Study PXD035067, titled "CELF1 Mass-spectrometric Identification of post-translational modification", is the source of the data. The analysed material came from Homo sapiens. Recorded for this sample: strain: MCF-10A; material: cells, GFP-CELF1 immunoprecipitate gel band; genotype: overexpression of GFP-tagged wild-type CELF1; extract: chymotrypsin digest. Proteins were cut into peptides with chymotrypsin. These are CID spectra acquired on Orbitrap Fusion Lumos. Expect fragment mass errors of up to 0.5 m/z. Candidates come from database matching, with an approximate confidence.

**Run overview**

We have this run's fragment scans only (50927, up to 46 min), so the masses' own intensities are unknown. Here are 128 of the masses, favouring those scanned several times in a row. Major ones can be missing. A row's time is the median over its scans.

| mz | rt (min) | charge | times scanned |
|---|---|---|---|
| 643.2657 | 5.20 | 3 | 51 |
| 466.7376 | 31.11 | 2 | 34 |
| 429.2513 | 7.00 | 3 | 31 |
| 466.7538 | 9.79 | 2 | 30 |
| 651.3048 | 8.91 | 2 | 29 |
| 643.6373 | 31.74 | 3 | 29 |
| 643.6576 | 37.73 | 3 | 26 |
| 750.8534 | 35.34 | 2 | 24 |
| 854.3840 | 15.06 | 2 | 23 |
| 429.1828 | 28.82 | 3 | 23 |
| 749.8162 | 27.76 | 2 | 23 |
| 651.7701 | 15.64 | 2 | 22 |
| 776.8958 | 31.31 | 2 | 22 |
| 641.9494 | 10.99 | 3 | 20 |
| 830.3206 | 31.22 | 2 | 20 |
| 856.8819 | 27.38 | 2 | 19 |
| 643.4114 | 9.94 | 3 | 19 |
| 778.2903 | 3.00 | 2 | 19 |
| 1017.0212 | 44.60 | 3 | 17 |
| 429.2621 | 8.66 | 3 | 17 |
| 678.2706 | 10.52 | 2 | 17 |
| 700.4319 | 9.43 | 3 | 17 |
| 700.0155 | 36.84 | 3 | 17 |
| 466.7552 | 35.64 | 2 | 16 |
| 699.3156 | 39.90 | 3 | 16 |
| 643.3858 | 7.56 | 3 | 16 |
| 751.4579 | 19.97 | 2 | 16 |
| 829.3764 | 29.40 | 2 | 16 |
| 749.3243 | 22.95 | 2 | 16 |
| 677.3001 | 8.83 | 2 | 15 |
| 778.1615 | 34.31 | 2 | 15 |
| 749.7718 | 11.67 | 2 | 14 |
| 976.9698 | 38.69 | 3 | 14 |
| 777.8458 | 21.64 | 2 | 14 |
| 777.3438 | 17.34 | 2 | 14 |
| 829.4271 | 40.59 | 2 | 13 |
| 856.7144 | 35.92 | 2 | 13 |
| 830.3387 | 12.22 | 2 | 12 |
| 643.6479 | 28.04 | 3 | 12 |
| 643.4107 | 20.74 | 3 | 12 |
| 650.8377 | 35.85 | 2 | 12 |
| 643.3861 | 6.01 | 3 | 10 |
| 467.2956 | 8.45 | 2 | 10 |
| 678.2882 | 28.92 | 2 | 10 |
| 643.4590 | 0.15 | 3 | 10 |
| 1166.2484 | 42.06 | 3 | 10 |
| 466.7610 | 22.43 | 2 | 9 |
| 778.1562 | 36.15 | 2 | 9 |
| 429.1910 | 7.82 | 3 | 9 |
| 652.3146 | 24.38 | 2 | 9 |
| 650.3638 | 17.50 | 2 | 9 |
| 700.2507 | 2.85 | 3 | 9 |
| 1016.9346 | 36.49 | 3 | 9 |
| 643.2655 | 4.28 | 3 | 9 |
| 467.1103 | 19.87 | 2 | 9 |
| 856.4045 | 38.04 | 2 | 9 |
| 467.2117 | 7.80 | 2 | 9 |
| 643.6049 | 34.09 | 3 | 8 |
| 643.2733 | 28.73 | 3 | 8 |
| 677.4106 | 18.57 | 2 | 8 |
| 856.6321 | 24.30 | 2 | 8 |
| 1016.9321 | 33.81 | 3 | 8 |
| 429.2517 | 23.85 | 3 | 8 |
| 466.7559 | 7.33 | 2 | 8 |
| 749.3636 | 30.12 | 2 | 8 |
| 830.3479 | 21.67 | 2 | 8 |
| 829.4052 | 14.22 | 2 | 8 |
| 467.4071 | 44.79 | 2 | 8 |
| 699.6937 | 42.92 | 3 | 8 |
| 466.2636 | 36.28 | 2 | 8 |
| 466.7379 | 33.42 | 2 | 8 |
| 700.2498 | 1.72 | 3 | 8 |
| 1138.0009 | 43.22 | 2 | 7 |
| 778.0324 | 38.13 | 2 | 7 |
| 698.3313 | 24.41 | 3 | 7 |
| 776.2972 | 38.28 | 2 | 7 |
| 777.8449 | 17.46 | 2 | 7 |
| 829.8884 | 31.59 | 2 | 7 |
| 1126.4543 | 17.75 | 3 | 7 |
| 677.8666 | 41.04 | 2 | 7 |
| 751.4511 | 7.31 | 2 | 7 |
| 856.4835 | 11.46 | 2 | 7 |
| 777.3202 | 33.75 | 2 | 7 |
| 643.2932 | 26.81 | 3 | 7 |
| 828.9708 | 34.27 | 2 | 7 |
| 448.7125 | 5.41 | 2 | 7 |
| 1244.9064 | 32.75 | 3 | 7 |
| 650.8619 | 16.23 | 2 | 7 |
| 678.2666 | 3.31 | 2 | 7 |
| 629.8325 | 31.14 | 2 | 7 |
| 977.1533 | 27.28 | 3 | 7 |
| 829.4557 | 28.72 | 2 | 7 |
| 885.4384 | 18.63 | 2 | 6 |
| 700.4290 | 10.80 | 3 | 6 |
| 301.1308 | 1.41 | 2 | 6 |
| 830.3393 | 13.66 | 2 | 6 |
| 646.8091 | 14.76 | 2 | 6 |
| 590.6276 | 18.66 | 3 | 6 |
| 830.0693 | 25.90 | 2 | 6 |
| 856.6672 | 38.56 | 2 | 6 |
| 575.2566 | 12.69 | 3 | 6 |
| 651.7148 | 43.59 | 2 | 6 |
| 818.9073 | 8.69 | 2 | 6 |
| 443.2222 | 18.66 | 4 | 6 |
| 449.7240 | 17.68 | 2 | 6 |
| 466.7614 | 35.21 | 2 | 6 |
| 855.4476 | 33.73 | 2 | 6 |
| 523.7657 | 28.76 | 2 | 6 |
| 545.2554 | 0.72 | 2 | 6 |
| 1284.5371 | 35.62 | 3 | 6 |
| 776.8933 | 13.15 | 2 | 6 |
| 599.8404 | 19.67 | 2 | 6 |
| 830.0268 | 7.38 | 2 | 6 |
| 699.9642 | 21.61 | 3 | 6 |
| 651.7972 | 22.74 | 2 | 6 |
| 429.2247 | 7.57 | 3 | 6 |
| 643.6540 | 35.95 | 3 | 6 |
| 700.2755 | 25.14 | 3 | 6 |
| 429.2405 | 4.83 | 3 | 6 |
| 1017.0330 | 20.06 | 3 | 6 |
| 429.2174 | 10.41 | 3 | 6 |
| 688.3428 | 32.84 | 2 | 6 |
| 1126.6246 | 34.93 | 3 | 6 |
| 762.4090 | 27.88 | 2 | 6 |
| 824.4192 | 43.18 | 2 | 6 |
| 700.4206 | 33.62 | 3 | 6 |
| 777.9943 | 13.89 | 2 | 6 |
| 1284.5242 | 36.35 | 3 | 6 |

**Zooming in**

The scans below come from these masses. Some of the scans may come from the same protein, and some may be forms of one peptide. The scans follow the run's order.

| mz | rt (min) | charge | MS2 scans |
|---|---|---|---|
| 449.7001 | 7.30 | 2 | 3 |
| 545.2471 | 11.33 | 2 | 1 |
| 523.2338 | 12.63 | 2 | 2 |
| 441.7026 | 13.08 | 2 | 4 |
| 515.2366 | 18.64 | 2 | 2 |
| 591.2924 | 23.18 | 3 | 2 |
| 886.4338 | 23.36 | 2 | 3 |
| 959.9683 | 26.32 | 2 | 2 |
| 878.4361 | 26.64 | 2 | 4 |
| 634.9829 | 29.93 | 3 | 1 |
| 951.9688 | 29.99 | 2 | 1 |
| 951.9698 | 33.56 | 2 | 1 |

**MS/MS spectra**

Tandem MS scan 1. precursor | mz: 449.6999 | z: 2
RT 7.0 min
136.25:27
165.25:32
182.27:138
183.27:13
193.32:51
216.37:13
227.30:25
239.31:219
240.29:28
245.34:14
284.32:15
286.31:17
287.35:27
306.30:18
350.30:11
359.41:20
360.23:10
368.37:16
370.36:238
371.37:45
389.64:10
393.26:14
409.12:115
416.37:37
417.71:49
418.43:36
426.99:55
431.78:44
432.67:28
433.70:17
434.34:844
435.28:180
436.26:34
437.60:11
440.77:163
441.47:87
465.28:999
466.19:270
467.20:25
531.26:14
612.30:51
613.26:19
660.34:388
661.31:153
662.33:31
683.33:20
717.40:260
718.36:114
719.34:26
ID: KSAM[+15.9949]PEGY (confidence 0.99)
Protein: Green fluorescent protein (GFP, P42212, Aequorea victoria)
Fragment annotation: 136.25 imm Y; 182.27 y1+; 239.31 y2+; 287.35 b3+; 416.37 b4-H2O+; 434.34 b4+; 435.28 b4+ 13C; 440.77 parent-H2O++; 465.28 y4+; 466.19 y4+ 13C; 612.30 y5+; 613.26 y5+ 13C; 660.34 b6+; 661.31 b6+ 13C; 683.33 y6+; 717.40 b7+; 718.36 b7+ 13C

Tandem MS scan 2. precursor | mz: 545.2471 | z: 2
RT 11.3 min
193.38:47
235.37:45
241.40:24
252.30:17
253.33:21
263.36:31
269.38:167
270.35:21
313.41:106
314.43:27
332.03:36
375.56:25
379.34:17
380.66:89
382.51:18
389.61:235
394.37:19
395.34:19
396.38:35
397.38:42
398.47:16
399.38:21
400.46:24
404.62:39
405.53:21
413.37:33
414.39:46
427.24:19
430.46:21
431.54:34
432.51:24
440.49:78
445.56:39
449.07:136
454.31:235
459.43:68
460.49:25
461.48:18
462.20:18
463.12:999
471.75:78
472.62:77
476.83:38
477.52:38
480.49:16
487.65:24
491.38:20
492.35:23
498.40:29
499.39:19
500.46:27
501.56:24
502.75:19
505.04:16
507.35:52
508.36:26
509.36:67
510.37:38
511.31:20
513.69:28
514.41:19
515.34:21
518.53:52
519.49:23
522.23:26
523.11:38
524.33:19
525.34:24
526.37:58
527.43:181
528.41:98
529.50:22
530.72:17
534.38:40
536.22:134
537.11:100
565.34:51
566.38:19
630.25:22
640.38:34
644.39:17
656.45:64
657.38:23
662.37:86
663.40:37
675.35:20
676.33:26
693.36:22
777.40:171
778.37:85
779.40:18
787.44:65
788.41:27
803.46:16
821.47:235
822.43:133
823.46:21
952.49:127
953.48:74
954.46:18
ID: HMKQHDFF (confidence 0.99)
Protein: Green fluorescent protein (GFP, P42212, Aequorea victoria)
Fragment annotation: 397.38 b3+; 463.12 b7++; 507.35 b4-H2O+; 525.34 b4+; 536.22 parent-H2O++; 565.34 y4+; 566.38 y4+ 13C; 662.37 b5+; 663.40 b5+ 13C; 675.35 y5-H2O+; 676.33 y5-NH3+; 693.36 y5+; 777.40 b6+; 778.37 b6+ 13C; 821.47 y6+; 822.43 y6+ 13C; 952.49 y7+; 953.48 y7+ 13C

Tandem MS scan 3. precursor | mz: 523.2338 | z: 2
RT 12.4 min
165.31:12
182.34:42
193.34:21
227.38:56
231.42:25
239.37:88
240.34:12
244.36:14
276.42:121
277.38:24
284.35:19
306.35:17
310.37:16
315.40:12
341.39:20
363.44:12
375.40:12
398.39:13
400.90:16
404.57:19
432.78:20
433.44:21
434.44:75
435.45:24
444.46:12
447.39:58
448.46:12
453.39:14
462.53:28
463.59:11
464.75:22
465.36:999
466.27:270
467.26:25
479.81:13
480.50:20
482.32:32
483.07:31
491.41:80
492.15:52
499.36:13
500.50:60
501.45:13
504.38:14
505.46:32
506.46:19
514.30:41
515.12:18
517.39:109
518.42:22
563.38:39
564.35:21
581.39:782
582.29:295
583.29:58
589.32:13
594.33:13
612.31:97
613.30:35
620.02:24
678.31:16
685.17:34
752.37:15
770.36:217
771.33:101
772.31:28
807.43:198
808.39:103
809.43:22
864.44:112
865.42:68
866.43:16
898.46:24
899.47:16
Against scan 1, the neutral mass is about 147.07 Da heavier. The peaks in common include that scan's y1+, y2+, y4+ and y5+. Moved by the same mass: that scan's b3+ to 434.44 (b4+ here), b4+ to 581.39 (b5+ here), b6+ to 807.43 (b7+ here), b7+ to 864.44 (b8+ here).
ID: FKSAM[+15.9949]PEGY (confidence 0.99)
Protein: Green fluorescent protein (GFP, P42212, Aequorea victoria)
Fragment annotation: 182.34 y1+; 239.37 y2+; 276.42 b2+; 434.44 b4+; 435.45 b4+ 13C; 447.39 y4-H2O+; 448.46 y4-H2O+ 13C; 465.36 y4+; 466.27 y4+ 13C; 563.38 b5-H2O+; 581.39 b5+; 582.29 b5+ 13C; 612.31 y5+; 613.30 y5+ 13C; 770.36 y7+; 771.33 y7+ 13C; 807.43 b7+; 808.39 b7+ 13C; 864.44 b8+; 865.42 b8+ 13C; 898.46 y8+; 899.47 y8+ 13C

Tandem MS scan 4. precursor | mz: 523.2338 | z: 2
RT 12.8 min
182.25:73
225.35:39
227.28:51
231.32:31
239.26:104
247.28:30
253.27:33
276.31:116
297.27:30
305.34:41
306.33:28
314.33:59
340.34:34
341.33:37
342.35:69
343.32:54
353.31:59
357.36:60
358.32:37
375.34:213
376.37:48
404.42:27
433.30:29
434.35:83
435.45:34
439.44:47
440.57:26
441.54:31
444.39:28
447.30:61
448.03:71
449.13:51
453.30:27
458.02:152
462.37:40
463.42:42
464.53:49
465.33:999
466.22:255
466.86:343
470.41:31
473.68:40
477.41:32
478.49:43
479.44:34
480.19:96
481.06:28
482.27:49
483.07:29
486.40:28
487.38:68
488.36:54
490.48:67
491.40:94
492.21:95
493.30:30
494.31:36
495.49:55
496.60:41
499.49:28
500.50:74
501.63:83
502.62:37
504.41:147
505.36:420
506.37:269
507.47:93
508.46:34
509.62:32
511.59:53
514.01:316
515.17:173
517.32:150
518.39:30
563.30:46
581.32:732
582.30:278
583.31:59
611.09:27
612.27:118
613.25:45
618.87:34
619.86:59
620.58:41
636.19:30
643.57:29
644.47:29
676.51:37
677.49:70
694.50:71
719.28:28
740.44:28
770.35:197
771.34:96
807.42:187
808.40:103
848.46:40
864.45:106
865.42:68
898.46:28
The same precursor as scan 3 and at about the same time. The peaks in common include that scan's b5+, b7+, b8+, y2+, y4+, y5+, y7+ and y8+.
ID: FKSAM[+15.9949]PEGY (confidence 0.99)
Protein: Green fluorescent protein (GFP, P42212, Aequorea victoria)
Fragment annotation: 239.26 y2+; 276.31 b2+; 434.35 b4+; 435.45 b4+ 13C; 465.33 y4+; 466.22 y4+ 13C; 514.01 parent-H2O++; 563.30 b5-H2O+; 581.32 b5+; 582.30 b5+ 13C; 612.27 y5+; 613.25 y5+ 13C; 770.35 y7+; 771.34 y7+ 13C; 807.42 b7+; 808.40 b7+ 13C; 864.45 b8+; 865.42 b8+ 13C; 898.46 y8+

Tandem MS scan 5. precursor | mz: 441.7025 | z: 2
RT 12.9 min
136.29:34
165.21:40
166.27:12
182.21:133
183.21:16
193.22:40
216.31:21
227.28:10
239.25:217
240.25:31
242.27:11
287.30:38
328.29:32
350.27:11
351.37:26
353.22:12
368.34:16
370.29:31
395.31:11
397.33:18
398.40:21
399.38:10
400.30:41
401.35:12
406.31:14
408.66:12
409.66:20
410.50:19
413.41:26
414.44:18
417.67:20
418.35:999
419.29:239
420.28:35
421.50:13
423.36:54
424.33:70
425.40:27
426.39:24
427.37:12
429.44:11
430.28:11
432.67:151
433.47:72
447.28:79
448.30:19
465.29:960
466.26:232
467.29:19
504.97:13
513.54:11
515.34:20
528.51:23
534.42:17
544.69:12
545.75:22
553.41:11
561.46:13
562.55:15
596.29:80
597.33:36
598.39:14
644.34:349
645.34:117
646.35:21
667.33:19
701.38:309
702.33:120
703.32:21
Compared with scan 1, this peptide measures about 15.99 Da lighter. The peaks in common include scan 1's b3+, y1+, y2+ and y4+. Moved by the same mass: that scan's b4+ to 418.35, b6+ to 644.34, b7+ to 701.38, y5+ to 596.29.
ID: KSAMPEGY (confidence 0.99)
Protein: Green fluorescent protein (GFP, P42212, Aequorea victoria)
Fragment annotation: 136.29 imm Y; 182.21 y1+; 216.31 b2+; 239.25 y2+; 287.30 b3+; 400.30 b4-H2O+; 418.35 b4+; 419.29 b4+ 13C; 432.67 parent-H2O++; 447.28 y4-H2O+; 448.30 y4-H2O+ 13C; 465.29 y4+; 466.26 y4+ 13C; 515.34 b5+; 596.29 y5+; 597.33 y5+ 13C; 644.34 b6+; 645.34 b6+ 13C; 701.38 b7+; 702.33 b7+ 13C

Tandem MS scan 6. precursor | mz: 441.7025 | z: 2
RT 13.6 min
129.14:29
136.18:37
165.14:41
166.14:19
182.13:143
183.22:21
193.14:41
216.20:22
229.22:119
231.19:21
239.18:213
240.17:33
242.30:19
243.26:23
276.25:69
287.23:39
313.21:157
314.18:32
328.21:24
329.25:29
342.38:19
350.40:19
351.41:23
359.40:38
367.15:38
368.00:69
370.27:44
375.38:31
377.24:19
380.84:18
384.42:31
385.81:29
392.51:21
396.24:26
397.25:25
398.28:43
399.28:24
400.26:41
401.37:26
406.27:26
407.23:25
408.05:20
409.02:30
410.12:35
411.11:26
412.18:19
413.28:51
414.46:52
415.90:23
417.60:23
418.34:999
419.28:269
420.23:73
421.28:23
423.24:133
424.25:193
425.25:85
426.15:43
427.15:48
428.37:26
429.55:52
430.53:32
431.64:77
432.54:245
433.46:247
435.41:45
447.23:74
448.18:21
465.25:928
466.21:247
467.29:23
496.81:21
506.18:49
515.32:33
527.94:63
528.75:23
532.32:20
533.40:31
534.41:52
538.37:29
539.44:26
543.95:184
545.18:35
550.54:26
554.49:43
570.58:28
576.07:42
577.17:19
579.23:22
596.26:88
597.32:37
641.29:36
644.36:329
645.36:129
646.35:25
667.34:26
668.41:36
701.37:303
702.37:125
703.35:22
The same precursor as scan 5. Recurring here: scan 5's b4+, b5+, b6+, b7+, y1+, y2+, y4+ and y5+.
ID: KSAMPEGY (confidence 0.99)
Protein: Green fluorescent protein (GFP, P42212, Aequorea victoria)
Fragment annotation: 136.18 imm Y; 182.13 y1+; 216.20 b2+; 239.18 y2+; 287.23 b3+; 400.26 b4-H2O+; 418.34 b4+; 419.28 b4+ 13C; 447.23 y4-H2O+; 448.18 y4-H2O+ 13C; 465.25 y4+; 466.21 y4+ 13C; 515.32 b5+; 596.26 y5+; 597.32 y5+ 13C; 644.36 b6+; 645.36 b6+ 13C; 667.34 y6+; 701.37 b7+; 702.37 b7+ 13C

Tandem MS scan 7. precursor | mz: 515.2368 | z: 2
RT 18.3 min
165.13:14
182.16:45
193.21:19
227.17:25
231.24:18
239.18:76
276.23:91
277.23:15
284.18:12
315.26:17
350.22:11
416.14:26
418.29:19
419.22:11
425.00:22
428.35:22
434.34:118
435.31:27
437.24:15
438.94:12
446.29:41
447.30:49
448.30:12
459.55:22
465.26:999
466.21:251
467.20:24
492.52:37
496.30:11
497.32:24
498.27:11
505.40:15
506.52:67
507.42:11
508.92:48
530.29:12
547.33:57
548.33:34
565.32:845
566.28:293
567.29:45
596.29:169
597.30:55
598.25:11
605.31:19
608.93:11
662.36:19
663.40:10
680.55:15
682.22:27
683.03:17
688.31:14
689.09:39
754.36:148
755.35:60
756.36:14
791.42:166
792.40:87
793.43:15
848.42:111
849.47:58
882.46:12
Compared with scan 3, the neutral mass is about 15.99 Da lighter. The peaks in common include that scan's b2+, b4+, y1+, y2+ and y4+. Shifted by that mass: scan 3's b5+ to 565.32, b7+ to 791.42, b8+ to 848.42, y5+ to 596.29, y7+ to 754.36.
ID: FKSAMPEGY (confidence 0.99)
Protein: Green fluorescent protein (GFP, P42212, Aequorea victoria)
Fragment annotation: 182.16 y1+; 239.18 y2+; 276.23 b2+; 434.34 b4+; 435.31 b4+ 13C; 447.30 y4-H2O+; 448.30 y4-H2O+ 13C; 465.26 y4+; 466.21 y4+ 13C; 547.33 b5-H2O+; 565.32 b5+; 566.28 b5+ 13C; 596.29 y5+; 597.30 y5+ 13C; 754.36 y7+; 755.35 y7+ 13C; 791.42 b7+; 792.40 b7+ 13C; 848.42 b8+; 849.47 b8+ 13C

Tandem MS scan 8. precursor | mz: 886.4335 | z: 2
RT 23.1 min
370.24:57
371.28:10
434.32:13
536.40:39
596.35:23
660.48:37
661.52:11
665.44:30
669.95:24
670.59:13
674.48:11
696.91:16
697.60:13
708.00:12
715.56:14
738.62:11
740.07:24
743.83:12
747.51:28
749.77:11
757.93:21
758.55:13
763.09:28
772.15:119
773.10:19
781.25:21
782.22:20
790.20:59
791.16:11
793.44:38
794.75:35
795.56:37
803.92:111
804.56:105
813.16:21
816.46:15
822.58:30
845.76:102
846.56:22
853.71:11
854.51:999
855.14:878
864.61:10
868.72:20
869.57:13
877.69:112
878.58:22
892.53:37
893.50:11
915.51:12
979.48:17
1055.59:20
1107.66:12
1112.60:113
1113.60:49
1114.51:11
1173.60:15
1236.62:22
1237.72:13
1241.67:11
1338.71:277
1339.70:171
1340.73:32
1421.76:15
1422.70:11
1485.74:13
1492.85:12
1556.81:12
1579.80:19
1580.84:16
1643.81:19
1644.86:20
Relative to scan 1, this peptide measures about 873.47 Da heavier. Recurring here: that scan's b6+. Moved by the same mass: that scan's y2+ to 1112.60 (y9+ here), y4+ to 1338.71 (y11+ here).
ID: KSAM[+15.9949]PEGYVQERTIF (confidence 0.99)
Protein: Green fluorescent protein (GFP, P42212, Aequorea victoria)
Fragment annotation: 536.40 y4+; 660.48 b6+; 661.52 b6+ 13C; 665.44 y5+; 669.95 y11++; 747.51 b13++; 793.44 y6+; 803.92 b14++; 822.58 y14++; 877.69 parent-H2O++; 892.53 y7+; 893.50 y7+ 13C; 979.48 b9+; 1112.60 y9+; 1113.60 y9+ 13C; 1236.62 b11+; 1237.72 b11+ 13C; 1338.71 y11+; 1339.70 y11+ 13C

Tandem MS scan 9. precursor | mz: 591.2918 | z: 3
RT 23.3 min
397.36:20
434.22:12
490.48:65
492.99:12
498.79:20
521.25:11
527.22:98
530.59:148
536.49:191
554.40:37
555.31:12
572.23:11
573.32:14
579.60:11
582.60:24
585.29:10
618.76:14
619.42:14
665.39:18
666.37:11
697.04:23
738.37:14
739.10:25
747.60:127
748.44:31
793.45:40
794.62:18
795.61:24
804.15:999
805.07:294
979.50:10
The same neutral mass as scan 8, in a different charge state and at about the same time. Shared peaks include that scan's b13++, b14++, y4+ and y6+.
ID: KSAM[+15.9949]PEGYVQERTIF (confidence 0.99)
Protein: Green fluorescent protein (GFP, P42212, Aequorea victoria)
Fragment annotation: 397.36 y6++; 490.48 b9++; 498.79 b13+++; 530.59 b14-H2O+++ or b14-NH3+++; 536.49 y4+; 554.40 b10++; 697.04 b12++; 747.60 b13++; 793.45 y6+; 794.62 y6+ 13C; 804.15 b14++

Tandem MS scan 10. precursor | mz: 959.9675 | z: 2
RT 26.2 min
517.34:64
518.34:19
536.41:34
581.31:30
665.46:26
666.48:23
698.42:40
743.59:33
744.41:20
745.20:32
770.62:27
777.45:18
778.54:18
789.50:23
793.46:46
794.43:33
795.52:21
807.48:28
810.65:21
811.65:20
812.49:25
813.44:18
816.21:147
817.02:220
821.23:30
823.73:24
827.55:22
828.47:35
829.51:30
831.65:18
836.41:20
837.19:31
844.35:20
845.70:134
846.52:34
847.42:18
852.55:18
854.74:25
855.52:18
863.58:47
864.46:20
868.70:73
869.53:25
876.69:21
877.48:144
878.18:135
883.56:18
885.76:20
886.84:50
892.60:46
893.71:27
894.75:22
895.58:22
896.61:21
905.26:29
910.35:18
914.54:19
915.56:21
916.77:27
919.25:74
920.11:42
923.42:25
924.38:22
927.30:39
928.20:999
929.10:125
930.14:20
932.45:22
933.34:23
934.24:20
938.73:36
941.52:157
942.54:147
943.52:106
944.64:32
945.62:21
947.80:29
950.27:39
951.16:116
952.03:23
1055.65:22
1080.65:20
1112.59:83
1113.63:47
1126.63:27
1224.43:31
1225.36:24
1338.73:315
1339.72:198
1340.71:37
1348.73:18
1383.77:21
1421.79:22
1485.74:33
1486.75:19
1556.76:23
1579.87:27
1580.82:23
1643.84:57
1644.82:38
Relative to scan 8, this peptide measures about 147.07 Da heavier. Recurring here: that scan's y4+, y5+, y6+, y7+, y9+ and y11+. Moved by the same mass: scan 8's b6+ to 807.48 (b7+ here), b9+ to 1126.63 (b10+ here), b11+ to 1383.77 (b12+ here).
ID: FKSAM[+15.9949]PEGYVQERTIF (confidence 0.99)
Protein: Green fluorescent protein (GFP, P42212, Aequorea victoria)
Fragment annotation: 536.41 y4+; 581.31 b5+; 665.46 y5+; 789.50 b7-H2O+; 793.46 y6+; 807.48 b7+; 836.41 a8+; 864.46 b8+; 877.48 b15++ or y15-H2O++; 892.60 y7+; 893.71 y7+ 13C; 951.16 parent-H2O++; 1055.65 y8+; 1112.59 y9+; 1113.63 y9+ 13C; 1126.63 b10+; 1338.73 y11+; 1339.72 y11+ 13C; 1383.77 b12+; 1485.74 y12+; 1486.75 y12+ 13C; 1556.76 y13+; 1643.84 y14+; 1644.82 y14+ 13C

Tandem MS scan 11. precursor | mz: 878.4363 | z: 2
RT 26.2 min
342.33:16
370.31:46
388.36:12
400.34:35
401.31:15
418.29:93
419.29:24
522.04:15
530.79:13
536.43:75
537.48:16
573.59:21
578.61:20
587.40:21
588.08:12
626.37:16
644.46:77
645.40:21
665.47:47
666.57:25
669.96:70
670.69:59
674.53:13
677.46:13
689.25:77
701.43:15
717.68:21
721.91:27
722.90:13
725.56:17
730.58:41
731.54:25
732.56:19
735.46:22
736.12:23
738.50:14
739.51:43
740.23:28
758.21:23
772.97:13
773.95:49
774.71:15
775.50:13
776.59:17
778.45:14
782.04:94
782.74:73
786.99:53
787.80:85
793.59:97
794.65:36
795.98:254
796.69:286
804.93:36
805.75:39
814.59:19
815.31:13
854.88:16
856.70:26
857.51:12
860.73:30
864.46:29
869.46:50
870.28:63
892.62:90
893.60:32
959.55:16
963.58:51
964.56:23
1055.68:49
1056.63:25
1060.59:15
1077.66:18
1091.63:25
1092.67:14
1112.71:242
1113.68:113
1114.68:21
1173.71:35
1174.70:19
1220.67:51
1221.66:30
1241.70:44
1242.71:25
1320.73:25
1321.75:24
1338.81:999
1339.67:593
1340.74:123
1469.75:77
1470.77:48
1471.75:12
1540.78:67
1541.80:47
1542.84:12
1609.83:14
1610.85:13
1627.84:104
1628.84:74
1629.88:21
Against scan 8, this peptide measures about 15.99 Da lighter. The peaks in common include that scan's y4+, y5+, y6+, y7+, y9+, y11+ and y11++. Moved by the same mass, divided by the ion's charge: scan 8's b6+ to 644.46, b9+ to 963.58, b11+ to 1220.67, b14++ to 795.98.
ID: KSAMPEGYVQERTIF (confidence 0.99)
Protein: Green fluorescent protein (GFP, P42212, Aequorea victoria)
Fragment annotation: 400.34 b4-H2O+; 418.29 b4+; 419.29 b4+ 13C; 536.43 y4+; 537.48 y4+ 13C; 644.46 b6+; 645.40 b6+ 13C; 665.47 y5+; 666.57 y5+ 13C; 669.96 y11++; 701.43 b7+; 735.46 y12++; 793.59 y6+; 794.65 y6+ 13C; 795.98 b14++; 864.46 b8+; 892.62 y7+; 893.60 y7+ 13C; 963.58 b9+; 964.56 b9+ 13C; 1055.68 y8+; 1056.63 y8+ 13C; 1091.63 b10+; 1092.67 b10+ 13C; 1112.71 y9+; 1113.68 y9+ 13C; 1220.67 b11+; 1221.66 b11+ 13C; 1241.70 y10+; 1242.71 y10+ 13C; 1320.73 y11-H2O+; 1338.81 y11+; 1339.67 y11+ 13C; 1469.75 y12+; 1470.77 y12+ 13C; 1540.78 y13+; 1541.80 y13+ 13C; 1627.84 y14+; 1628.84 y14+ 13C

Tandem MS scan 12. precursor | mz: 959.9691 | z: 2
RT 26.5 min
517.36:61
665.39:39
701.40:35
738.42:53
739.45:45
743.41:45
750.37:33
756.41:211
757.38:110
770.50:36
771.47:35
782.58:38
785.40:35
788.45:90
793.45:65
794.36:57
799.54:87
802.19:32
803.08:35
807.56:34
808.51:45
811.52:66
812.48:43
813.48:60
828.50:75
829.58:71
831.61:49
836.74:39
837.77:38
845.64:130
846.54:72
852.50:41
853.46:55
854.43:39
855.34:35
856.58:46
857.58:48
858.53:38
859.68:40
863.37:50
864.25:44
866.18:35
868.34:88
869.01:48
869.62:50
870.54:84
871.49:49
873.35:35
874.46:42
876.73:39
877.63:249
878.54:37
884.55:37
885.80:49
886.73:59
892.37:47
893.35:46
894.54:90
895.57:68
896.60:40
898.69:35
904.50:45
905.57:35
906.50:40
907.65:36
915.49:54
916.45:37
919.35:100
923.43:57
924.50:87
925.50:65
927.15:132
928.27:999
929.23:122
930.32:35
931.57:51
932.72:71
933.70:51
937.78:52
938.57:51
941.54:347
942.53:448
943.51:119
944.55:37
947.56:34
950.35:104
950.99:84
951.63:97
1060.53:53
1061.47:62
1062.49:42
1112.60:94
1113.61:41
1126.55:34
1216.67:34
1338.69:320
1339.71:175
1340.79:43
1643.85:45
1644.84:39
The same precursor as scan 10 and at about the same time. Recurring here: that scan's b10+, y5+, y6+, y7+, y9+, y11+ and y14+.
ID: FKSAM[+15.9949]PEGYVQERTIF (confidence 0.99)
Protein: Green fluorescent protein (GFP, P42212, Aequorea victoria)
Fragment annotation: 665.39 y5+; 793.45 y6+; 874.46 y7-H2O+; 877.63 b15++ or y15-H2O++; 892.37 y7+; 950.99 parent-H2O++; 1112.60 y9+; 1113.61 y9+ 13C; 1126.55 b10+; 1338.69 y11+; 1339.71 y11+ 13C; 1643.85 y14+; 1644.84 y14+ 13C

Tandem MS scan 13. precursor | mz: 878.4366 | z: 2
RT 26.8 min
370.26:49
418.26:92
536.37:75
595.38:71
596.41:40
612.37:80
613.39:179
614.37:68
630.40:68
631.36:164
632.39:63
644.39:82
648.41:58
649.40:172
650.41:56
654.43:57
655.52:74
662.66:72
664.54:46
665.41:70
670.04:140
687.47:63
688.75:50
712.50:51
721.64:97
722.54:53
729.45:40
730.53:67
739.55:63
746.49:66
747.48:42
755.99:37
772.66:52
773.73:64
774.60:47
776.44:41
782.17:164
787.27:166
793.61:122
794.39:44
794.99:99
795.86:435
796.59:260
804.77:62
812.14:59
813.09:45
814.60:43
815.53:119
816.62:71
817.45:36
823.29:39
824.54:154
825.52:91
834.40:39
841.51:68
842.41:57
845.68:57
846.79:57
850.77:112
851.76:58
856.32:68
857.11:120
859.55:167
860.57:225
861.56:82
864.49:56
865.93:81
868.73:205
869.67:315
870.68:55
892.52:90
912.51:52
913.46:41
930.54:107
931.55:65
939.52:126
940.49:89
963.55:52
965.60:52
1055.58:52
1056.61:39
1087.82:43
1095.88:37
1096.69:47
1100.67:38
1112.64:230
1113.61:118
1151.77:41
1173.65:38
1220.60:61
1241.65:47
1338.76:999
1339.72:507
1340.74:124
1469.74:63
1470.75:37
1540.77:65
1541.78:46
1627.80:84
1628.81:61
Same precursor as scan 11. Shared peaks include that scan's y8+, y9+, y10+, y11+, y11++, y12+, y13+ and y14+.
ID: KSAMPEGYVQERTIF (confidence 0.99)
Protein: Green fluorescent protein (GFP, P42212, Aequorea victoria)
Fragment annotation: 418.26 b4+; 536.37 y4+; 612.37 y10-H2O++; 644.39 b6+; 648.41 y5-NH3+; 665.41 y5+; 670.04 y11++; 776.44 y6-NH3+; 793.61 y6+; 795.86 b14++; 864.49 b8+; 869.67 parent-H2O++; 892.52 y7+; 963.55 b9+; 1055.58 y8+; 1056.61 y8+ 13C; 1112.64 y9+; 1113.61 y9+ 13C; 1220.60 b11+; 1241.65 y10+; 1338.76 y11+; 1339.72 y11+ 13C; 1469.74 y12+; 1470.75 y12+ 13C; 1540.77 y13+; 1541.78 y13+ 13C; 1627.80 y14+; 1628.81 y14+ 13C

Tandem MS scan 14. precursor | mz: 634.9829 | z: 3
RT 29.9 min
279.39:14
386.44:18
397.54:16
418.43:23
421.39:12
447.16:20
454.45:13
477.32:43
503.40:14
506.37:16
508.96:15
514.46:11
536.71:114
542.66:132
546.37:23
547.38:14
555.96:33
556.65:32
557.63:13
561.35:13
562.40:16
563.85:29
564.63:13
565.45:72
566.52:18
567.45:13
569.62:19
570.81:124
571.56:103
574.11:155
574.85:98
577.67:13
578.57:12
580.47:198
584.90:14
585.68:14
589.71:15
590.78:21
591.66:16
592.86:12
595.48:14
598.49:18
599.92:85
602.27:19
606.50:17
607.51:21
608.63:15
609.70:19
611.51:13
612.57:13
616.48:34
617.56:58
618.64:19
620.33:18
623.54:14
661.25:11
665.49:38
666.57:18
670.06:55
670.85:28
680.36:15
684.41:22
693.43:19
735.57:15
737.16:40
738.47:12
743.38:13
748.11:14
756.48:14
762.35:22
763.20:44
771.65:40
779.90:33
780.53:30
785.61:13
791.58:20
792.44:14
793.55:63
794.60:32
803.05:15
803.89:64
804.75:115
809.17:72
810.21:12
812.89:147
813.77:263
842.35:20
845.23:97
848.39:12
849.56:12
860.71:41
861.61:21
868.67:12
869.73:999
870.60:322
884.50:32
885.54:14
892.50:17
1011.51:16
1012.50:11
Relative to scan 10, this peptide measures about 15.99 Da lighter. The peaks in common include that scan's y5+ and y6+. Moved by the same mass: that scan's b5+ to 565.45, b7+ to 791.58.
ID: FKSAMPEGYVQERTIF (confidence 0.99)
Protein: Green fluorescent protein (GFP, P42212, Aequorea victoria)
Fragment annotation: 542.66 b14+++; 555.96 b10++; 565.45 b5+; 566.52 b5+ 13C; 665.49 y5+; 666.57 y5+ 13C; 670.06 y11++; 684.41 b12++; 791.58 b7+; 793.55 y6+; 794.60 y6+ 13C; 812.89 b14++; 869.73 b15++

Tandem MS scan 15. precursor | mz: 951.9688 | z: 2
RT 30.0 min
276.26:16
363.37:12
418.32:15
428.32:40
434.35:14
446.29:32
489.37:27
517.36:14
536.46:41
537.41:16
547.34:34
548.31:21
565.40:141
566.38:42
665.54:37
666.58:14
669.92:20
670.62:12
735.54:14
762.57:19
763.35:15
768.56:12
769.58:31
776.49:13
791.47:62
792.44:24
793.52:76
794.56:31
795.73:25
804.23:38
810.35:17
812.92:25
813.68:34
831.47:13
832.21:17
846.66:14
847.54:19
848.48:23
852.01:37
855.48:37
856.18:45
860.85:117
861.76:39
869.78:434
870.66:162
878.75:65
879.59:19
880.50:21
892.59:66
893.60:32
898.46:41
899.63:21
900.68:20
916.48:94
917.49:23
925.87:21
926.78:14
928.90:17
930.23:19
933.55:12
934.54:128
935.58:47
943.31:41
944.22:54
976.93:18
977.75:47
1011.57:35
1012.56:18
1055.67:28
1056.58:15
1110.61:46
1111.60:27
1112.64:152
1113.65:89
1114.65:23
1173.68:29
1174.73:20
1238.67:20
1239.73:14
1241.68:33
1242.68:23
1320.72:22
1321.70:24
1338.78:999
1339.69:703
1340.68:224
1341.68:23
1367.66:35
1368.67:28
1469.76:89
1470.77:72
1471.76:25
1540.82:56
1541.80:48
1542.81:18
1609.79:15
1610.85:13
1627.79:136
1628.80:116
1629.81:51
The same neutral mass as scan 14, in a different charge state and at about the same time. The peaks in common include scan 14's b5+, b7+, y5+ and y6+.
ID: FKSAMPEGYVQERTIF (confidence 0.99)
Protein: Green fluorescent protein (GFP, P42212, Aequorea victoria)
Fragment annotation: 536.46 y4+; 547.34 b5-H2O+; 565.40 b5+; 566.38 b5+ 13C; 665.54 y5+; 666.58 y5+ 13C; 791.47 b7+; 792.44 b7+ 13C; 793.52 y6+; 794.56 y6+ 13C; 848.48 b8+; 869.78 b15++ or y15-H2O++; 892.59 y7+; 893.60 y7+ 13C; 1011.57 b9+; 1012.56 b9+ 13C; 1055.67 y8+; 1056.58 y8+ 13C; 1110.61 b10+; 1111.60 b10+ 13C; 1112.64 y9+; 1113.65 y9+ 13C; 1238.67 b11+; 1239.73 b11+ 13C; 1241.68 y10+; 1242.68 y10+ 13C; 1320.72 y11-H2O+; 1321.70 y11-NH3+; 1338.78 y11+; 1339.69 y11+ 13C; 1367.66 b12+; 1368.67 b12+ 13C; 1469.76 y12+; 1470.77 y12+ 13C; 1540.82 y13+; 1541.80 y13+ 13C; 1627.79 y14+; 1628.80 y14+ 13C

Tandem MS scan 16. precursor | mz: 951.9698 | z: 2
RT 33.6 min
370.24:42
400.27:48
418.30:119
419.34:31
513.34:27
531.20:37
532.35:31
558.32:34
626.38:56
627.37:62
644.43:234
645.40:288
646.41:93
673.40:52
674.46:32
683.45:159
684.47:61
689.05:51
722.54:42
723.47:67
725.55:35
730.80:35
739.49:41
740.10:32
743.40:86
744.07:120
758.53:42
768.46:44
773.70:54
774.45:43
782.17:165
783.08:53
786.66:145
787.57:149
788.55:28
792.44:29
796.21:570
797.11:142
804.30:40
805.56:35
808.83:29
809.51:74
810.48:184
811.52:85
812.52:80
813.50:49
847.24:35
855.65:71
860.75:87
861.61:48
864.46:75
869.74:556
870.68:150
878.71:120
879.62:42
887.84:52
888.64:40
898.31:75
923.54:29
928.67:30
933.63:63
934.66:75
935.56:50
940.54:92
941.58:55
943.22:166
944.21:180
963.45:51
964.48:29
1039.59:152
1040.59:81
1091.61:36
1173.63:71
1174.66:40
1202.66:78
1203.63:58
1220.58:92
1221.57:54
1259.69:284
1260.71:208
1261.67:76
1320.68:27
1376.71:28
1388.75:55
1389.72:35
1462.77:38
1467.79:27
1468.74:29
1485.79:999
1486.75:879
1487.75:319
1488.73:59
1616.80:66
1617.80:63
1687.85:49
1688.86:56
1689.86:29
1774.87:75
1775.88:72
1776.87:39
Relative to scan 13, this peptide measures about 147.07 Da heavier. Shared peaks include scan 13's b4+, b6+, b8+, b9+, b11+ and b14++. Shifted by that mass: scan 13's y4+ to 683.45 (y5+ here), y5+ to 812.52 (y6+ here), y6+ to 940.54 (y7+ here), y7+ to 1039.59 (y8+ here), y9+ to 1259.69 (y10+ here).
ID: KSAMPEGYVQERTIFF (confidence 0.99)
Protein: Green fluorescent protein (GFP, P42212, Aequorea victoria)
Fragment annotation: 400.27 b4-H2O+; 418.30 b4+; 419.34 b4+ 13C; 626.38 b6-H2O+; 627.37 b6-NH3+; 644.43 b6+; 673.40 a7+; 683.45 y5+; 743.40 y12++; 796.21 b14++; 812.52 y6+; 813.50 y6+ 13C; 864.46 b8+; 869.74 b15++; 923.54 y7-NH3+; 940.54 y7+; 941.58 y7+ 13C; 943.22 parent-H2O++; 963.45 b9+; 964.48 b9+ 13C; 1039.59 y8+; 1040.59 y8+ 13C; 1091.61 b10+; 1220.58 b11+; 1221.57 b11+ 13C; 1259.69 y10+; 1260.71 y10+ 13C; 1376.71 b12+; 1388.75 y11+; 1389.72 y11+ 13C; 1467.79 y12-H2O+; 1468.74 y12-NH3+; 1485.79 y12+; 1486.75 y12+ 13C; 1616.80 y13+; 1617.80 y13+ 13C; 1687.85 y14+; 1688.86 y14+ 13C; 1774.87 y15+; 1775.88 y15+ 13C

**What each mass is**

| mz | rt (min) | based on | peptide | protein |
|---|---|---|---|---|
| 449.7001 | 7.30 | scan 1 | KSAM[+15.9949]PEGY | GFP |
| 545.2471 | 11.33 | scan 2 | HMKQHDFF | GFP |
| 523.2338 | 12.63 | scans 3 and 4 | FKSAM[+15.9949]PEGY | GFP |
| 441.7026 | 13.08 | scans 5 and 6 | KSAMPEGY | GFP |
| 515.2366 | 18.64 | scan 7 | FKSAMPEGY | GFP |
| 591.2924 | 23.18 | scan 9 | KSAM[+15.9949]PEGYVQERTIF | GFP |
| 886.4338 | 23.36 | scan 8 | KSAM[+15.9949]PEGYVQERTIF | GFP |
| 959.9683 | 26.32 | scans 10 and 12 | FKSAM[+15.9949]PEGYVQERTIF | GFP |
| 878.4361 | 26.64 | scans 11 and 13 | KSAMPEGYVQERTIF | GFP |
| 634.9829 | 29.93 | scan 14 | FKSAMPEGYVQERTIF | GFP |
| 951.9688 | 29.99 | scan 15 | FKSAMPEGYVQERTIF | GFP |
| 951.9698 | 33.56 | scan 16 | KSAMPEGYVQERTIFF | GFP |

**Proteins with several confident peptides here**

- Scans 1, 2, 3, 4, 5, 6, 7, 8, 9, 10, 11, 12, 13, 14, 15 and 16: 6 peptides of Green fluorescent protein (GFP, P42212, Aequorea victoria). These scans cover residues 77-100 of its 238 residues.